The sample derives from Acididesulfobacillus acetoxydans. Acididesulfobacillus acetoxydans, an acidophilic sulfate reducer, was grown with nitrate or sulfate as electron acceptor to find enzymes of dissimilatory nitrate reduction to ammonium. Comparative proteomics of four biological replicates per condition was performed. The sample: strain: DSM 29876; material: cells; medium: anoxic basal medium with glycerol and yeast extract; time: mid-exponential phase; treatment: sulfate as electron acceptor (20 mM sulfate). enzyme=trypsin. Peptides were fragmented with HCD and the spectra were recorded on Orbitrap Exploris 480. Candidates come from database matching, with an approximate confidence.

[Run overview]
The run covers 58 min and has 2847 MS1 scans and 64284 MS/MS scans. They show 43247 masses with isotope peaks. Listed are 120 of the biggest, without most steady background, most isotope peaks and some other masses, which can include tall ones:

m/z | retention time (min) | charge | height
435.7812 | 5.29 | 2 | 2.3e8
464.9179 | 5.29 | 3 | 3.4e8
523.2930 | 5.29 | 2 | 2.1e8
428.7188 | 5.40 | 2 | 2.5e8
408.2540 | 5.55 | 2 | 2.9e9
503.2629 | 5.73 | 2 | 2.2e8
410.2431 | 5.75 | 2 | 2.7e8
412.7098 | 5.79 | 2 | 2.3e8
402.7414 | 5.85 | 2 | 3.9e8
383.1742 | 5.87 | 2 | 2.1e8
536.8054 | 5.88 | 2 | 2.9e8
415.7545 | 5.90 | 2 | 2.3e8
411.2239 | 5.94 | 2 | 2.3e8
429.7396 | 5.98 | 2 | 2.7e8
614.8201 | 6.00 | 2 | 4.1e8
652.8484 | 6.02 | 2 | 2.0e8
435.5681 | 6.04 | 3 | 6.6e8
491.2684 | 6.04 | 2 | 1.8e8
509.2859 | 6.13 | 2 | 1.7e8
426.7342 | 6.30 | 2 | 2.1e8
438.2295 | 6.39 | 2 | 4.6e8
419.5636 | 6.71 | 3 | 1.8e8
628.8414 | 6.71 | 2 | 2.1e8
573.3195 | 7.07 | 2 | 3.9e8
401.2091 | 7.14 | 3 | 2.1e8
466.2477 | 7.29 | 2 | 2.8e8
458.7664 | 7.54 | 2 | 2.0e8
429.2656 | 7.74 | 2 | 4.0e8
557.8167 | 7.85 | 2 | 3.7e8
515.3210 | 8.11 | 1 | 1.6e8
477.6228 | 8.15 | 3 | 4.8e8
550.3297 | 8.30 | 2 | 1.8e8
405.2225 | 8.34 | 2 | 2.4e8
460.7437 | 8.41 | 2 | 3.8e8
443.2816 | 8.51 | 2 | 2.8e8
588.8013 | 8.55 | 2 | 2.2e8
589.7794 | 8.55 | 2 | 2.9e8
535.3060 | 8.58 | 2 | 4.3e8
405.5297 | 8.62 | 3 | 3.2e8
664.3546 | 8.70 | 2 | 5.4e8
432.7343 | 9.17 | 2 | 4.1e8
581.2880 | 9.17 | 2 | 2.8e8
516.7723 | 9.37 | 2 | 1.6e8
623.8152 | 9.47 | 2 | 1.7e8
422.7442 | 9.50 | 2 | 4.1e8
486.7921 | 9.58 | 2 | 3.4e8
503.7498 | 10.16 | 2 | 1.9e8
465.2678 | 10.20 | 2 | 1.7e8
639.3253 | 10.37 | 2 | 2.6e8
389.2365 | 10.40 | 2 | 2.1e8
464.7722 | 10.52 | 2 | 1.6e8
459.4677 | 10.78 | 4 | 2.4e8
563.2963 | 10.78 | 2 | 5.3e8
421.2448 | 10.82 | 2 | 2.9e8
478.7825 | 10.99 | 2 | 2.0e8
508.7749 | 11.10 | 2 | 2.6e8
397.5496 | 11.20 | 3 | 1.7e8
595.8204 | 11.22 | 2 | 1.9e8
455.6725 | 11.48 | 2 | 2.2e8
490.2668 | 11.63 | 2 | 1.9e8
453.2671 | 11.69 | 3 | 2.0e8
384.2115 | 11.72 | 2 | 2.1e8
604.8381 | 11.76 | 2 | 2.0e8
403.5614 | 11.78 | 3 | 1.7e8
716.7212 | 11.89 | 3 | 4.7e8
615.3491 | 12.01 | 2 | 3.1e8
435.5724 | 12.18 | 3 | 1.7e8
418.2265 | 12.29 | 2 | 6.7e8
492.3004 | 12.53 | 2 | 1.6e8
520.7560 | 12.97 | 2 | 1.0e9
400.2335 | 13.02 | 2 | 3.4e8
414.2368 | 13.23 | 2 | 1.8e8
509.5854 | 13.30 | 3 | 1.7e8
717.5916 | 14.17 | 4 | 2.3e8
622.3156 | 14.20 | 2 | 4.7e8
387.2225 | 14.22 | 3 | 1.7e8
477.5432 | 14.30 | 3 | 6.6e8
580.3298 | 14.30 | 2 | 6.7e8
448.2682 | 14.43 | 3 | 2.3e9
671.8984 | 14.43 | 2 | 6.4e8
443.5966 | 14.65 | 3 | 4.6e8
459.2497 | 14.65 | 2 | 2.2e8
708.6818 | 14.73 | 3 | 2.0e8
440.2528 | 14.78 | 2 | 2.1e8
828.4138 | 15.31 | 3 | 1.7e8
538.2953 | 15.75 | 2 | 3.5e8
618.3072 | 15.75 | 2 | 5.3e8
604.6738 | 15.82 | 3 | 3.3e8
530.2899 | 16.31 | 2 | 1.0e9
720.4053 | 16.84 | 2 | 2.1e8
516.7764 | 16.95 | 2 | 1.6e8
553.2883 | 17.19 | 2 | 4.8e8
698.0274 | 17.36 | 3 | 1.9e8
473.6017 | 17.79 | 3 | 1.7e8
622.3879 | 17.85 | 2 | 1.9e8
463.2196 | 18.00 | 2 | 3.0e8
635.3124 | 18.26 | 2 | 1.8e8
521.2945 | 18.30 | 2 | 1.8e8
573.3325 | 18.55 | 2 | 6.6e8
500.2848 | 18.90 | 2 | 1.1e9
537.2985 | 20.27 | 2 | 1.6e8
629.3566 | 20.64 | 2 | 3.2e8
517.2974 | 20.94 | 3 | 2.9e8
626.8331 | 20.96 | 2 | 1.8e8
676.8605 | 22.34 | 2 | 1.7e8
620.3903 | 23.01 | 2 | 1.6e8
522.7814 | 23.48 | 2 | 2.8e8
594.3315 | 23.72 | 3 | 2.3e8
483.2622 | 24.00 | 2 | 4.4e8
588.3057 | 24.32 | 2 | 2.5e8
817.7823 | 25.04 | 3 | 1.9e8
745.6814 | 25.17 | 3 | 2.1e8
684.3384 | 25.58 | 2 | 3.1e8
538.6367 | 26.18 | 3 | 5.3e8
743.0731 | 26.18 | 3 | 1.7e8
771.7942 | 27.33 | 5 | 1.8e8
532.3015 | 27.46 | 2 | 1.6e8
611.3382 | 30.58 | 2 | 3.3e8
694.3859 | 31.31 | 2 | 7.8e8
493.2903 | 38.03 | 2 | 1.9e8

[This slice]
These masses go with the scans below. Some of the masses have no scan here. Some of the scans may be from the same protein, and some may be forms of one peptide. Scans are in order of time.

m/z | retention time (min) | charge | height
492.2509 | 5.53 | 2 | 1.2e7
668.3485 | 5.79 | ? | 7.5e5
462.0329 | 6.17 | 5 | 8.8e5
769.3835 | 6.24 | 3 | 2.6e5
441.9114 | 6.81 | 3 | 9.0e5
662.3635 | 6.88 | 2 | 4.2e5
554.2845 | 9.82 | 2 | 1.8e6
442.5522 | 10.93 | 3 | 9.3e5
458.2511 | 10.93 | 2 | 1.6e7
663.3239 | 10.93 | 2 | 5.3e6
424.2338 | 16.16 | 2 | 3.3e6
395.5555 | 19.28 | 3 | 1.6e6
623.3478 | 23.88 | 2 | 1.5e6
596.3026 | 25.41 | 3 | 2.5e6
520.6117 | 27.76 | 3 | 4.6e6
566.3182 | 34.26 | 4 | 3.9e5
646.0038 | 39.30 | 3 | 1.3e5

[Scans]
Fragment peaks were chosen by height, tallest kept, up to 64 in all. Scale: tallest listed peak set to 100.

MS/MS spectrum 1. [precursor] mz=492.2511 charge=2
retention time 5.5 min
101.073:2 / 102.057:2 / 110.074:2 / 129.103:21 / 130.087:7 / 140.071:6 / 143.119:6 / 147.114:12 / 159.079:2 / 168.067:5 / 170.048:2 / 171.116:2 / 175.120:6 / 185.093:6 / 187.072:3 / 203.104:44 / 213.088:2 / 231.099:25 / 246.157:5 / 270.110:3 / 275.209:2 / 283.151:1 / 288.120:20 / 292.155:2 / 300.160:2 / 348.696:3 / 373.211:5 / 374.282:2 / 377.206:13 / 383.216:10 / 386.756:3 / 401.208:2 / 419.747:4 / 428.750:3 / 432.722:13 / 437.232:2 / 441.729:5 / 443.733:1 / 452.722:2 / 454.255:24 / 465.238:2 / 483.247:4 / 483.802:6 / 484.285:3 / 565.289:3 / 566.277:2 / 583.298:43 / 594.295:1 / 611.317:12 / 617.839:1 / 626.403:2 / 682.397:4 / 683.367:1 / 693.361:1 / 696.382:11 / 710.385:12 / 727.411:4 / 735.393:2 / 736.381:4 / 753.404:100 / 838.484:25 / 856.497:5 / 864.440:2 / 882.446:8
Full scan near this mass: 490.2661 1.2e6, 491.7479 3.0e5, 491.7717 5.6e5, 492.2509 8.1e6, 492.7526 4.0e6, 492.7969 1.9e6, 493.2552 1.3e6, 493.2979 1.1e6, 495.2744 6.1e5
Best candidate: TEGLEAHAR
Estimated probability: 99%
Lower-ranked matches: -
Ion assignments: 110.074 imm. H | 175.120 y1 | 187.072 internal EG | 203.104 a2 | 213.088 b2-H2O | 231.099 b2 | 246.157 y2 | 270.110 b3-H2O | 283.151 y5-H2O²⁺ | 288.120 b3 | 292.155 y5²⁺ | 300.160 internal EGL | 348.696 y6²⁺ | 373.211 a4 | 377.206 y7²⁺ | 383.216 y3 | 401.208 b4 | 432.722 y8-H2O²⁺ | 437.232 y4-NH3 | 441.729 y8²⁺ | 454.255 y4 | 483.247 precursor-H2O²⁺ | 565.289 y5-H2O | 566.277 y5-NH3 | 583.298 y5 | 696.382 y6 | 735.393 y7-H2O | 736.381 y7-NH3 | 753.404 y7 | 864.440 y8-H2O | 882.446 y8

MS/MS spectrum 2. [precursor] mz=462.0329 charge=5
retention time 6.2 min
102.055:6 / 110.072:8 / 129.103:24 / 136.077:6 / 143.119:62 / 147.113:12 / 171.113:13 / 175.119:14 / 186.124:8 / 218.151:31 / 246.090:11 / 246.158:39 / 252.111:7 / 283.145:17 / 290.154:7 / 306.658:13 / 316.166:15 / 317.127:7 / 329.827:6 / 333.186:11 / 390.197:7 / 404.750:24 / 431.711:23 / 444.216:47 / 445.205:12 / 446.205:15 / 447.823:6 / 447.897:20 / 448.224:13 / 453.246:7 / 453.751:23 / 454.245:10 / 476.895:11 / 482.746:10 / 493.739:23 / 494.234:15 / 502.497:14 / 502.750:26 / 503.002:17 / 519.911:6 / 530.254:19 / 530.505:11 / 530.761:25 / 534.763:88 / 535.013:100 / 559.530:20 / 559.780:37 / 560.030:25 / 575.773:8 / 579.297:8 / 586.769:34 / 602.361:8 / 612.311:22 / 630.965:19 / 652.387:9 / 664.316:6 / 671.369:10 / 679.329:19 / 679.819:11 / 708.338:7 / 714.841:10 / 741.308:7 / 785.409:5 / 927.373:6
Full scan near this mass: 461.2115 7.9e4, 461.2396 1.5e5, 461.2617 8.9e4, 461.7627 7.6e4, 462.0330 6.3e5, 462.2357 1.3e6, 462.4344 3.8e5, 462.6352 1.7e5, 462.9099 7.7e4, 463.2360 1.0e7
Best candidate: AVEVRGHEAGKGEPEEGRGDAR
Estimated probability: 90%
Lower-ranked matches: -
Ion assignments: 102.055 imm. E | 110.072 imm. H | 143.119 a2 | 171.113 b2 | 175.119 y1 | 246.158 y2 | 316.166 y6²⁺ | 445.205 y8²⁺ | 447.823 y21⁵⁺ | 476.895 y14³⁺ | 493.739 y9²⁺ | 519.911 y15³⁺ | 586.769 y11²⁺ | 679.329 y13²⁺ | 714.841 y14²⁺

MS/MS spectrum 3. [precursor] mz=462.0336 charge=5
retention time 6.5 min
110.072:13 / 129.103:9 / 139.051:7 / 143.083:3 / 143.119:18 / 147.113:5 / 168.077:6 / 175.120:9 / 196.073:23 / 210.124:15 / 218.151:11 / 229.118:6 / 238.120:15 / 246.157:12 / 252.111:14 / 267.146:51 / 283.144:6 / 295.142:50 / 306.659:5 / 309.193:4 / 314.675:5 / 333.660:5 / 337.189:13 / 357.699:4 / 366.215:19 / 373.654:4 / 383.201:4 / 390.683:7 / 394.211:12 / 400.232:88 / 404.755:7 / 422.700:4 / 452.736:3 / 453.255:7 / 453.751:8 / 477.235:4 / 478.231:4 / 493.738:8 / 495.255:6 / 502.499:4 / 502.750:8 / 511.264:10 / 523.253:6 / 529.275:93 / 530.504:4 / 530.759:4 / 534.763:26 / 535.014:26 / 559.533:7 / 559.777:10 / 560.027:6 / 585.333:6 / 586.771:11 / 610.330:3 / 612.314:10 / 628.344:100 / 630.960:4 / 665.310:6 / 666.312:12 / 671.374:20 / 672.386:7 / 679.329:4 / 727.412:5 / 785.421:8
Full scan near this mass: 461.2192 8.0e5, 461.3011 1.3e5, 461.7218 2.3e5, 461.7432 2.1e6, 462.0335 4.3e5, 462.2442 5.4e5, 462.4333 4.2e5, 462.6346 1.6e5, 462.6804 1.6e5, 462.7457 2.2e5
The same precursor as scan 2 and at about the same time. The peaks in common include scan 2's y1, y2, y9²⁺, y11²⁺ and y13²⁺.
Best candidate: AVEVRGHEAGKGEPEEGRGDAR
Estimated probability: 60%
Lower-ranked matches: none of these 40%
Ion assignments: 110.072 imm. H | 143.119 a2 | 175.120 y1 | 246.157 y2 | 493.738 y9²⁺ | 586.771 y11²⁺ | 679.329 y13²⁺

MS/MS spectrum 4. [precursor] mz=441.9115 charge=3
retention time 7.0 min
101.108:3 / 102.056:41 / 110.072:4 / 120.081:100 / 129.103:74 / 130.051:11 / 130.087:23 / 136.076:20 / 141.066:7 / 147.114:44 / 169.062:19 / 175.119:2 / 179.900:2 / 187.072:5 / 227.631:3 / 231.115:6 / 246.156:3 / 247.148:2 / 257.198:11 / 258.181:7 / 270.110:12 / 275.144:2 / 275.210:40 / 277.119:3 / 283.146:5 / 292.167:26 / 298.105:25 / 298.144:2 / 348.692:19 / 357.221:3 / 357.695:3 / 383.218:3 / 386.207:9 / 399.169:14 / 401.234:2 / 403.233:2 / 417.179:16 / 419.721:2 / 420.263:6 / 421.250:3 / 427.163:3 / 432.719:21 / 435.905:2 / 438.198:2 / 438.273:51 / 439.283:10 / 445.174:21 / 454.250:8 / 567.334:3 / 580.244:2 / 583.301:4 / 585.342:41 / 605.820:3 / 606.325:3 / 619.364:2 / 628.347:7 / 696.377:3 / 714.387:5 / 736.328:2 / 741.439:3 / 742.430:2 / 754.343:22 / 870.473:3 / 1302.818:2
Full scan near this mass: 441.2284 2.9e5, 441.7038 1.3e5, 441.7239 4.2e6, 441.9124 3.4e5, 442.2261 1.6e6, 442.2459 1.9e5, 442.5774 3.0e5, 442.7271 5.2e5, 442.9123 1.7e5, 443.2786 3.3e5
Relative to scan 1, this peptide measures about 340.23 Da heavier. Shared peaks include that scan's y1, y2, y3, y4, y5, y6 and y6²⁺. Shifted by that mass: scan 1's b3 to 628.347 (b6 here), b4 to 741.439 (b7 here).
Best candidate: LARTEGLEAHAR
Estimated probability: 90%
Lower-ranked matches: -
Ion assignments: 102.056 imm. E | 110.072 imm. H | 175.119 y1 | 227.631 y4²⁺ | 246.156 y2 | 283.146 y5-H2O²⁺ | 348.692 y6²⁺ | 383.218 y3 | 432.719 y8-H2O²⁺ | 435.905 precursor-H2O³⁺ | 454.250 y4 | 583.301 y5 | 605.820 y11²⁺ | 606.325 y11²⁺+i | 628.347 b6 | 696.377 y6 | 741.439 b7 | 870.473 b8

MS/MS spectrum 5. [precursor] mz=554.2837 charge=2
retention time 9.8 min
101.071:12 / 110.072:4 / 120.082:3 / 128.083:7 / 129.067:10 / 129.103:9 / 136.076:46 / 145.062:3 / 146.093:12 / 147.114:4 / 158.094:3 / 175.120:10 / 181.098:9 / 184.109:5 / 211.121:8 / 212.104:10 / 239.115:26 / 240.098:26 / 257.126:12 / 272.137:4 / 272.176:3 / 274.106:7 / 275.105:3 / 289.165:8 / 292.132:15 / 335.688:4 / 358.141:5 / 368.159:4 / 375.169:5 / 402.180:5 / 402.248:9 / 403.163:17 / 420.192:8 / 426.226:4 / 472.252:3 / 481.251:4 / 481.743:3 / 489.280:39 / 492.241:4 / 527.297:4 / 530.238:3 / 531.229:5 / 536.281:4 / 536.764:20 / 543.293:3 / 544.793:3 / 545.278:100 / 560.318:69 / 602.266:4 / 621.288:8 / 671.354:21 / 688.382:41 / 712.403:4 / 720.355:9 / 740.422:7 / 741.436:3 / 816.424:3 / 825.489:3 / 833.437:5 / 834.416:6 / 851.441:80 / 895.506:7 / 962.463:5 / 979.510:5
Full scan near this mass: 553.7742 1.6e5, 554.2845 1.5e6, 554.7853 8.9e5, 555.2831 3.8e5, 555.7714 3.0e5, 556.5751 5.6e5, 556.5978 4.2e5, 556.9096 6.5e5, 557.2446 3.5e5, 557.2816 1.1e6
Best candidate: QQYQASLNR
Estimated probability: 99%
Lower-ranked matches: -
Ion assignments: 101.071 a1 | 136.076 imm. Y | 158.094 y1-NH3 | 175.120 y1 | 239.115 b2-H2O | 240.098 b2-NH3 | 257.126 b2 | 272.137 y2-NH3 | 289.165 y2 | 292.132 internal QY | 335.688 y6-H2O²⁺ | 402.180 b3-H2O | 402.248 y3 | 403.163 b3-NH3 | 420.192 b3 | 426.226 y7²⁺ | 472.252 y4-NH3 | 481.251 y8-H2O²⁺ | 481.743 y8-NH3²⁺ | 489.280 y4 | 530.238 b4-H2O | 531.229 b4-NH3 | 543.293 y5-NH3 | 545.278 precursor-H2O²⁺ | 560.318 y5 | 602.266 b5-NH3 | 671.354 y6-NH3 | 688.382 y6 | 833.437 y7-H2O | 834.416 y7-NH3 | 851.441 y7 | 962.463 y8-NH3 | 979.510 y8

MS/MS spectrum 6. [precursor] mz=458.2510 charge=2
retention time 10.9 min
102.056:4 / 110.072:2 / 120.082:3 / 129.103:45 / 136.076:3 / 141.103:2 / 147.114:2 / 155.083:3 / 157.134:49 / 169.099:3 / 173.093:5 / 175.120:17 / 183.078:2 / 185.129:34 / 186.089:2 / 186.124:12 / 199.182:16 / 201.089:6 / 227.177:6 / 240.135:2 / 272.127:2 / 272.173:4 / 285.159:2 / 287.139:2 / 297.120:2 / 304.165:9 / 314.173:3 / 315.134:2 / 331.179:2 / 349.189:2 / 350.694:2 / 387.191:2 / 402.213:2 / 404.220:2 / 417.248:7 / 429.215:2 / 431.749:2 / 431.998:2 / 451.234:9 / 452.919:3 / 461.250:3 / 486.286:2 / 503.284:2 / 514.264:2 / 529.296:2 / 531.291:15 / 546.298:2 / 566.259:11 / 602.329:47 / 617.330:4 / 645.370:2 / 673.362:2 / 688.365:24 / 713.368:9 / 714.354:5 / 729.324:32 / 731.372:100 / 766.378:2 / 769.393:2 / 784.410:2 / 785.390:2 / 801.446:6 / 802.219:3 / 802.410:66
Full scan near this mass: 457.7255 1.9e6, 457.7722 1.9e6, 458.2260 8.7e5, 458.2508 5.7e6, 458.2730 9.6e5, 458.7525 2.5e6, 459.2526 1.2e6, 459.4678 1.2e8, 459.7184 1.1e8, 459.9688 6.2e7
Best candidate: LAEANLER
Estimated probability: 99%
Lower-ranked matches: -
Ion assignments: 102.056 imm. E | 157.134 a2 | 173.093 internal AE-CO | 175.120 y1 | 183.078 internal AE-H2O | 185.129 b2 | 186.089 internal AN | 201.089 internal AE | 272.127 internal AEA | 287.139 y2-NH3 | 297.120 internal EAN-H2O | 304.165 y2 | 314.173 b3 | 315.134 internal EAN | 417.248 y3 | 514.264 y4-NH3 | 531.291 y4 | 602.329 y5 | 713.368 y6-H2O | 731.372 y6 | 785.390 y7-NH3 | 802.410 y7
Likely also present: LLANVQEK/2 at m/z 457.77, with 147.114 y1 | 227.177 b2 | 503.284 y4 | 617.330 y5 | 688.365 y6 | 801.446 y7

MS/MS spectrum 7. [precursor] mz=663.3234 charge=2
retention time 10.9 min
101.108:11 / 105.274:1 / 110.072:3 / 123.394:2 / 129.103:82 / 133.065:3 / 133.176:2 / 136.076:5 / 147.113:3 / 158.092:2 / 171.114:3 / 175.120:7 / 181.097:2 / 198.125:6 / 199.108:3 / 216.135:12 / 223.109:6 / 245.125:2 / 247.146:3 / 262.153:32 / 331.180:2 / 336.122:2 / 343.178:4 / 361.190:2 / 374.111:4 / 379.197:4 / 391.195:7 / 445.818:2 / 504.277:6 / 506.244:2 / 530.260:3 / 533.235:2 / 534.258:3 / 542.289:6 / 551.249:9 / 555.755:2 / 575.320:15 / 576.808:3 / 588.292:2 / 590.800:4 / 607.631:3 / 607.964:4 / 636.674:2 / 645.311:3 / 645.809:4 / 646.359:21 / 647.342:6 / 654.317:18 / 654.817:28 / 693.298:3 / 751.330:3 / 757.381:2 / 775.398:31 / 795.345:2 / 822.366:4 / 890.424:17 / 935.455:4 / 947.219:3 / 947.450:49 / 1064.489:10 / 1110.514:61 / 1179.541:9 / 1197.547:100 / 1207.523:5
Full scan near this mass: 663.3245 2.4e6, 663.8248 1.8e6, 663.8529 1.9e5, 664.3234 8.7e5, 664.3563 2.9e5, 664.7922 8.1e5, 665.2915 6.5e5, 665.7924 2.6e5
Best candidate: KSYGDEAALESR
Estimated probability: 99%
Lower-ranked matches: -
Ion assignments: 101.108 a1 | 136.076 imm. Y | 158.092 y1-NH3 | 175.120 y1 | 198.125 b2-H2O | 199.108 b2-NH3 | 216.135 b2 | 245.125 y2-NH3 | 262.153 y2 | 336.122 internal YGD | 361.190 b3-H2O | 379.197 b3 | 391.195 y3 | 504.277 y4 | 533.235 b5-H2O | 551.249 b5 | 555.755 y10²⁺ | 575.320 y5 | 646.359 y6 | 654.317 precursor-H2O²⁺ | 654.817 precursor-NH3²⁺ | 751.330 b7 | 757.381 y7-H2O | 775.398 y7 | 822.366 b8 | 890.424 y8 | 935.455 b9 | 947.450 y9 | 1064.489 b10 | 1110.514 y10 | 1179.541 y11-H2O | 1197.547 y11

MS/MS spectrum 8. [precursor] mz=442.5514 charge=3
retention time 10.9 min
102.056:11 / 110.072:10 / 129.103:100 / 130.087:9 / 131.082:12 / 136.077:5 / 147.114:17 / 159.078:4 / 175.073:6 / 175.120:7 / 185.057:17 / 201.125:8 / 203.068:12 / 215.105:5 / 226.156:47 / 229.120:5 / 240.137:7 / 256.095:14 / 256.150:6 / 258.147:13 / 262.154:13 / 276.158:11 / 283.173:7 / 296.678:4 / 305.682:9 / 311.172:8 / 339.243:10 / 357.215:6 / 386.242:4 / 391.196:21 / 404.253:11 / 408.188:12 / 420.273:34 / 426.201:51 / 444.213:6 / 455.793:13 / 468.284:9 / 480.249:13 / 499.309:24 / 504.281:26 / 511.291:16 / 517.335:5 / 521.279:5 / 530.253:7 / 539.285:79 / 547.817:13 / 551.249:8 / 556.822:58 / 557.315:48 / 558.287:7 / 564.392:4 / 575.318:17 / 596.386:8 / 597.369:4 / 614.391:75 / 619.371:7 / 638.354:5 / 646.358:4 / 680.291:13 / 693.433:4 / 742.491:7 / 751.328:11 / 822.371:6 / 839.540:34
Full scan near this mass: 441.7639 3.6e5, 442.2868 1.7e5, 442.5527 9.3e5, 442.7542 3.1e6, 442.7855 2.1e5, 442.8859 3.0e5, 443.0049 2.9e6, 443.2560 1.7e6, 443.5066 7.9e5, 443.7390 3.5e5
The same neutral mass as scan 7, at another charge and at about the same time. Recurring here: that scan's b7, b8, y1, y2, y3, y4, y5 and y6.
Best candidate: KSYGDEAALESR
Estimated probability: 90%
Lower-ranked matches: -
Ion assignments: 102.056 imm. E | 136.077 imm. Y | 175.120 y1 | 262.154 y2 | 391.196 y3 | 504.281 y4 | 551.249 b5 | 558.287 y5-NH3 | 575.318 y5 | 646.358 y6 | 680.291 b6 | 751.328 b7 | 822.371 b8
Likely also present: EAKDLVDSAPKPIKEK/4 at m/z 442.75, with 147.114 y1 | 276.158 y2 | 404.253 y3 | 444.213 b4 | 517.335 y4 | 614.391 y5 | 742.491 y6 | 839.540 y7

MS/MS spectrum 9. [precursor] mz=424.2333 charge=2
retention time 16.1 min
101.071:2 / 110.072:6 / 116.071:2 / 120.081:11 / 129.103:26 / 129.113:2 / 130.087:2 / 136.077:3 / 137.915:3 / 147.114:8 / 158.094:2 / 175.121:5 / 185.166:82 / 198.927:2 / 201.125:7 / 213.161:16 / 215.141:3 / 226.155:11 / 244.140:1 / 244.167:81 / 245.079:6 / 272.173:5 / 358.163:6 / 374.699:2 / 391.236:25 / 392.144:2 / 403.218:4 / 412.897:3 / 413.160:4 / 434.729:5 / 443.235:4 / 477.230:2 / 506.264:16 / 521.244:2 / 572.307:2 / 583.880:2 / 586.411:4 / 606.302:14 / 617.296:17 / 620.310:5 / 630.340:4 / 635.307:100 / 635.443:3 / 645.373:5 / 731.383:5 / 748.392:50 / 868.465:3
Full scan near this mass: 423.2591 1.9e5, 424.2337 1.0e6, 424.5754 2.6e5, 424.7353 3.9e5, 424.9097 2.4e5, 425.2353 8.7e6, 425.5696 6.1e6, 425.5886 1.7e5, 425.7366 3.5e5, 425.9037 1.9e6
Best candidate: VIEDFPK
Estimated probability: 99%
Lower-ranked matches: -
Ion assignments: 120.081 imm. F | 129.103 y1-H2O | 130.087 y1-NH3 | 147.114 y1 | 185.166 a2 | 213.161 b2 | 226.155 y2-H2O | 244.167 y2 | 245.079 internal ED | 358.163 internal IED | 374.699 y6²⁺ | 391.236 y3 | 506.264 y4 | 617.296 y5-H2O | 635.307 y5 | 748.392 y6

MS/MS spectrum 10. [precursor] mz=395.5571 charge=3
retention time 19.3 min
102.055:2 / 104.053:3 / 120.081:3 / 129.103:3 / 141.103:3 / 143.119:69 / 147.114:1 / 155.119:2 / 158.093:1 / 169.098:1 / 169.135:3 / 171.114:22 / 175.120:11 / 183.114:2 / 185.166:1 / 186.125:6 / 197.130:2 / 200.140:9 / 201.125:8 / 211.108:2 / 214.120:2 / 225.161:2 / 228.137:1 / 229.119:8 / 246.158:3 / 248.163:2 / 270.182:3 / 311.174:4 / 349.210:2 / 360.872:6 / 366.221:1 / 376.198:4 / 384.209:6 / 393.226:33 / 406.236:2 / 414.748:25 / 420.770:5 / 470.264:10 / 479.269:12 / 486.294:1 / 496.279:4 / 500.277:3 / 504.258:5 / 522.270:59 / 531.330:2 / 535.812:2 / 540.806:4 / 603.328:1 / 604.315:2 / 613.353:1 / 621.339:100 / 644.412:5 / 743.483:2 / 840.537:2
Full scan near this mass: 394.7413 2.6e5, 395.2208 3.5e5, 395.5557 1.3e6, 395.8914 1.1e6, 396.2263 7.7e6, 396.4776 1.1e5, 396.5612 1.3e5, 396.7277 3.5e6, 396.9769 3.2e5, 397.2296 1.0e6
Best candidate: NIEPTIWRR
Estimated probability: 99%
Lower-ranked matches: -
Ion assignments: 102.055 imm. E | 158.093 y1-NH3 | 175.120 y1 | 200.140 a2 | 211.108 b2-NH3 | 228.137 b2 | 366.221 y5²⁺ | 406.236 y6-NH3²⁺ | 414.748 y6²⁺ | 470.264 y7-H2O²⁺ | 479.269 y7²⁺ | 500.277 y3-NH3 | 535.812 y8²⁺
Likely also present: GIVEFAR/2 at m/z 396.23, with 171.114 b2 | 246.158 y2 | 270.182 b3 | 393.226 y3 | 522.270 y4 | 621.339 y5

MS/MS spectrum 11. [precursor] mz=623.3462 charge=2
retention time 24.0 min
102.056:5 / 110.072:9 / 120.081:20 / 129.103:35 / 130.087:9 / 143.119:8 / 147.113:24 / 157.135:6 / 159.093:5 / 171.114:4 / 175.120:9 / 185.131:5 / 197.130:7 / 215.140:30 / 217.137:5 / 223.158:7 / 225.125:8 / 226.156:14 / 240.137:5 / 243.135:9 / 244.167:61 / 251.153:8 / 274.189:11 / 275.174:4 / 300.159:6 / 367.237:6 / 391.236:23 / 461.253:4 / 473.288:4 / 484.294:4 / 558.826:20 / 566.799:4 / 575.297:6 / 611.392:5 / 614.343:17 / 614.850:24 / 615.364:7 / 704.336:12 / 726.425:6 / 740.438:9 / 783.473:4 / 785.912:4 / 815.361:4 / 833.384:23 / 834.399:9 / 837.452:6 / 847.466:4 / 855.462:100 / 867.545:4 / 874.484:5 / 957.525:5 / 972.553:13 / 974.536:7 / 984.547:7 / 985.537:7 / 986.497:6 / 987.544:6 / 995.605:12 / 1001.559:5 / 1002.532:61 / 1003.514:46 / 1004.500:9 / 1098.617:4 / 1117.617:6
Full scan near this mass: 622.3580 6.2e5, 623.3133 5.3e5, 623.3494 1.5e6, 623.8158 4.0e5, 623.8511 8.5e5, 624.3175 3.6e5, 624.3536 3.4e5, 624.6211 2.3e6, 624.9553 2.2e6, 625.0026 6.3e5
Relative to scan 9, the neutral mass is about 398.23 Da heavier. Recurring here: scan 9's y1, y2 and y3. Shifted by that mass: that scan's b2 to 611.392 (b5 here).
Best candidate: EIRVIEDFPK
Estimated probability: 99%
Lower-ranked matches: -
Ion assignments: 102.056 a1 | 120.081 imm. F | 129.103 y1-H2O | 130.087 y1-NH3 | 147.113 y1 | 215.140 a2 | 225.125 b2-H2O | 226.156 y2-H2O | 243.135 b2 | 244.167 y2 | 391.236 y3 | 558.826 y9²⁺ | 611.392 b5 | 614.343 precursor-H2O²⁺ | 614.850 precursor-H2O²⁺+i | 740.438 b6 | 837.452 b7-H2O | 847.466 y7 | 855.462 b7 | 974.536 a8 | 1002.532 b8
Likely also present: ELGLEENWQK/2 at m/z 623.31, with 275.174 y2 | 300.159 b3 | 461.253 y3 | 575.297 y4 | 704.336 y5 | 833.384 y6

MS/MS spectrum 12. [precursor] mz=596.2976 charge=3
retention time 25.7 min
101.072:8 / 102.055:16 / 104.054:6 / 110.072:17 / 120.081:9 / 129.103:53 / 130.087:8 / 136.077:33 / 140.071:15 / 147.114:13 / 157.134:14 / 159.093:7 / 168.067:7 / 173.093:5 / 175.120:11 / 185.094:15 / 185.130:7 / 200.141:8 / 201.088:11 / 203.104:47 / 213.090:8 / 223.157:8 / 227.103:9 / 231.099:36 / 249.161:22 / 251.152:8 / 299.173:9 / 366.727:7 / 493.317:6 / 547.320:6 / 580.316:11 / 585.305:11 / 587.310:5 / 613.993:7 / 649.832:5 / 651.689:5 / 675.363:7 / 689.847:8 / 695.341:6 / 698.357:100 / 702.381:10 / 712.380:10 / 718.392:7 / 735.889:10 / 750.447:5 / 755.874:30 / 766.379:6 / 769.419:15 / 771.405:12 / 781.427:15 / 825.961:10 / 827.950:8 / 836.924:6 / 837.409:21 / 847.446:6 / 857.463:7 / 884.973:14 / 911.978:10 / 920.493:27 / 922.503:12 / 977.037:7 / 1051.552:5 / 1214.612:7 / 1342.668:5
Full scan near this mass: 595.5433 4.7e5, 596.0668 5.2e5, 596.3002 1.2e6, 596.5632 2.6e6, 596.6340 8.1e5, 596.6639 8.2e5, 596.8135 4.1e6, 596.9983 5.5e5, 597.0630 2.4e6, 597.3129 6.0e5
Best candidate: LYDPEYFSVREVNR
Estimated probability: 90%
Lower-ranked matches: -
Ion assignments: 102.055 imm. E | 120.081 imm. F | 136.077 imm. Y | 175.120 y1 | 249.161 a2 | 585.305 y9²⁺ | 649.832 y10²⁺ | 689.847 y11-NH3²⁺ | 698.357 y11²⁺ | 755.874 y12²⁺ | 837.409 y13²⁺
Likely also present: TEEAIANLAKQYEGDEKAFKK/4 at m/z 596.56, with 147.114 y1 | 231.099 b2 | 493.317 y4 | 922.503 y8 | 1051.552 y9 | 1214.612 y10 | 1342.668 y11

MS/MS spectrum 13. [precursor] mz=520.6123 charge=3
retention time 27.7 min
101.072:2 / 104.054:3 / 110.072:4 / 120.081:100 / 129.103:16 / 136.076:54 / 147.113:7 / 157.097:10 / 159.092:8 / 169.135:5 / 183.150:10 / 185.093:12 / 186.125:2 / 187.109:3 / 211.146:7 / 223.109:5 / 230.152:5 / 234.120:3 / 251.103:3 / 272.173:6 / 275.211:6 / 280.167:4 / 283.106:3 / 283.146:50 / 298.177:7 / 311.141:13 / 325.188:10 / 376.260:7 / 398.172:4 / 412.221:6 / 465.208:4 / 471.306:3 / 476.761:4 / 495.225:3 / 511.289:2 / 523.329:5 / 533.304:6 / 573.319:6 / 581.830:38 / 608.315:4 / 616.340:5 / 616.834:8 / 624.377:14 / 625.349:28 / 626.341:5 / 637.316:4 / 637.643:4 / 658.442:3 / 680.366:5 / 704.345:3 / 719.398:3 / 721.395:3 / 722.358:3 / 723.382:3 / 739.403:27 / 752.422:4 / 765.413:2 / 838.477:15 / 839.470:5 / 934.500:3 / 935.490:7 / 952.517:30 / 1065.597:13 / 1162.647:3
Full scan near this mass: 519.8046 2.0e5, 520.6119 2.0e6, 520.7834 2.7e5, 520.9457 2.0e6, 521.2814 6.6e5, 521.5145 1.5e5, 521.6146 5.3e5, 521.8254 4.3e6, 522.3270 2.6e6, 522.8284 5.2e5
Best candidate: FYSPLNVDTFTKK
Estimated probability: 99%
Lower-ranked matches: -
Ion assignments: 120.081 imm. F | 129.103 y1-H2O | 136.076 imm. Y | 147.113 y1 | 157.097 internal SP-CO | 183.150 internal PL-CO | 185.093 internal SP | 211.146 internal PL | 223.109 internal YS-CO | 230.152 internal TK | 251.103 internal YS | 275.211 y2 | 280.167 internal SPL-H2O | 283.146 a2 | 298.177 internal SPL | 311.141 b2 | 325.188 internal PLN | 376.260 y3 | 398.172 b3 | 412.221 internal SPLN | 476.761 y8²⁺ | 495.225 b4 | 523.329 y4 | 533.304 y9²⁺ | 573.319 y10-NH3²⁺ | 581.830 y10²⁺ | 608.315 b5 | 616.340 y11-H2O²⁺ | 616.834 y11-NH3²⁺ | 624.377 y5 | 625.349 y11²⁺ | 704.345 b6-H2O | 721.395 y6-H2O | 722.358 b6 | 739.403 y6 | 838.477 y7 | 934.500 y8-H2O | 935.490 y8-NH3 | 952.517 y8 | 1065.597 y9 | 1162.647 y10

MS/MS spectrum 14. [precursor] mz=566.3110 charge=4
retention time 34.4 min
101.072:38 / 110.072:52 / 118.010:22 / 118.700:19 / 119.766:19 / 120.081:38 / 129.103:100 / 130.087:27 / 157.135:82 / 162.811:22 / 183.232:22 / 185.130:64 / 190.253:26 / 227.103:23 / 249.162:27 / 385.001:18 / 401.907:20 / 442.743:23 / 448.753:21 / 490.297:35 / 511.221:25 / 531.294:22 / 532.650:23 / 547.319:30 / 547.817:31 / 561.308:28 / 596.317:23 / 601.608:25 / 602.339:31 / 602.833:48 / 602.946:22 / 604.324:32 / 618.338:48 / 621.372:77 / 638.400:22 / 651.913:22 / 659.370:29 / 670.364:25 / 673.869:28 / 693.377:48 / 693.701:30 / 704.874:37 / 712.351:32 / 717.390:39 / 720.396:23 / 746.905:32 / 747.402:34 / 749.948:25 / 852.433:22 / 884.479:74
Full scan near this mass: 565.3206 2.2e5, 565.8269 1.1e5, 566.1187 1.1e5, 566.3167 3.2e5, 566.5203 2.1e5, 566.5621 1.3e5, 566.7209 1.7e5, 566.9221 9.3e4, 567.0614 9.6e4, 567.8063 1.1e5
Best candidate: IAPEHFELVVKDPQQWLGR
Estimated probability: 60%
Lower-ranked matches: none of these 40%
Ion assignments: 101.072 imm. Q | 110.072 imm. H | 120.081 imm. F | 157.135 a2 | 185.130 b2 | 442.743 y7²⁺ | 659.370 y5 | 693.377 y17³⁺ | 884.479 y7

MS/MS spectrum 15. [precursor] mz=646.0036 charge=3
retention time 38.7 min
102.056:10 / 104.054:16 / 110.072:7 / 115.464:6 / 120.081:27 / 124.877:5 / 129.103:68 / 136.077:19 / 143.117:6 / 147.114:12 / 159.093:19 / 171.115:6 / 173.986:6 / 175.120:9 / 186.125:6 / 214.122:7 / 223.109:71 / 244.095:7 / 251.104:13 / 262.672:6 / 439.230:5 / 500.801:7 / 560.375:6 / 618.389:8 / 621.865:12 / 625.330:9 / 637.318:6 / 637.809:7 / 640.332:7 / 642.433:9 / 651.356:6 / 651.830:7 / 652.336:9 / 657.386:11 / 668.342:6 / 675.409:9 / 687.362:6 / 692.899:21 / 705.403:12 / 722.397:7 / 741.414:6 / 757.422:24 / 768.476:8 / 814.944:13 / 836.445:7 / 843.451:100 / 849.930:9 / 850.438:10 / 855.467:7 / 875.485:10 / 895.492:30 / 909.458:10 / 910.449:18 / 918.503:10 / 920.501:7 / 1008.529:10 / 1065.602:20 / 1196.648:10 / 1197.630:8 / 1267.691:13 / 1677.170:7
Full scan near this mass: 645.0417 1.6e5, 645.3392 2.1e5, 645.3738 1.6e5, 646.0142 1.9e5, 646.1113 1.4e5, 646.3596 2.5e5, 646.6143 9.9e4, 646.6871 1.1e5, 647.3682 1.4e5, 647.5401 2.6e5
Best candidate: SYGDEAALESRVAEILGR
Estimated probability: 90%
Lower-ranked matches: -
Ion assignments: 102.056 imm. E | 136.077 imm. Y | 175.120 y1 | 223.109 a2 | 251.104 b2 | 500.801 y9²⁺ | 621.865 y11²⁺ | 640.332 precursor-NH3³⁺ | 657.386 y12²⁺ | 692.899 y13²⁺ | 757.422 y14²⁺ | 814.944 y15²⁺ | 843.451 y16²⁺
Likely also present: QDLVNVAMGLGYDTLKAK/3 at m/z 646.02, with 147.114 y1 | 244.095 b2 | 560.375 y5 | 675.409 y6 | 895.492 y8 | 1065.602 y10 | 1196.648 y11

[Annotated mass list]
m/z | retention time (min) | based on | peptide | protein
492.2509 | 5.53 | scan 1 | TEGLEAHAR | hisD
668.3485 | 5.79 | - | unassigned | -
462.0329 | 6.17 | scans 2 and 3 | AVEVRGHEAGKGEPEEGRGDAR | hisD
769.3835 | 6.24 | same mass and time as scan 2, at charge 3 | AVEVRGHEAGKGEPEEGRGDAR | hisD
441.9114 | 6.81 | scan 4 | LARTEGLEAHAR | hisD
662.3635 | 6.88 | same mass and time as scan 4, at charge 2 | LARTEGLEAHAR | hisD
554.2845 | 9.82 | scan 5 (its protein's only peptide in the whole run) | QQYQASLNR | Uroporphyrinogen decarboxylase (A0A8S0WHE5) (rests on one peptide)
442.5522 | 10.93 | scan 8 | KSYGDEAALESR | hisD
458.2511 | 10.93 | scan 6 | LAEANLER | hisD
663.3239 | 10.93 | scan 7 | KSYGDEAALESR | hisD
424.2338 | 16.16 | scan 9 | VIEDFPK | apt
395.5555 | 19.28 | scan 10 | NIEPTIWRR | Plasmid pRiA4b ORF-3 protein (A0A8S0VY48)
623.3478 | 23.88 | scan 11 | EIRVIEDFPK | apt
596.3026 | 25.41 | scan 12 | LYDPEYFSVREVNR | Plasmid pRiA4b ORF-3 protein (A0A8S0VY48)
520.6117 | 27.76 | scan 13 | FYSPLNVDTFTKK | hisD
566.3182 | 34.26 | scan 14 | IAPEHFELVVKDPQQWLGR (uncertain) | hisD, if the peptide is right
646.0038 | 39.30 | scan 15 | SYGDEAALESRVAEILGR | hisD

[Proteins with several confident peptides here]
- Scans 1, 2, 4, 6, 7, 8, 13 and 15: 7 peptides of Histidinol dehydrogenase (hisD, A0A8S0X6C4). These scans cover residues 6-13, 17-35, 374-386 and 407-440 of its 463 residues. Scans 3 and 14 may belong here too.
- Scans 9 and 11: 2 peptides of Adenine phosphoribosyltransferase (apt, A0A8S0XBW3). These scans cover residues 6-15 of its 171 residues.
- Scans 10 and 12: 2 peptides of Plasmid pRiA4b ORF-3 protein (DEACI_1711, A0A8S0VY48). These scans cover residues 11-19 and 172-185 of its 351 residues.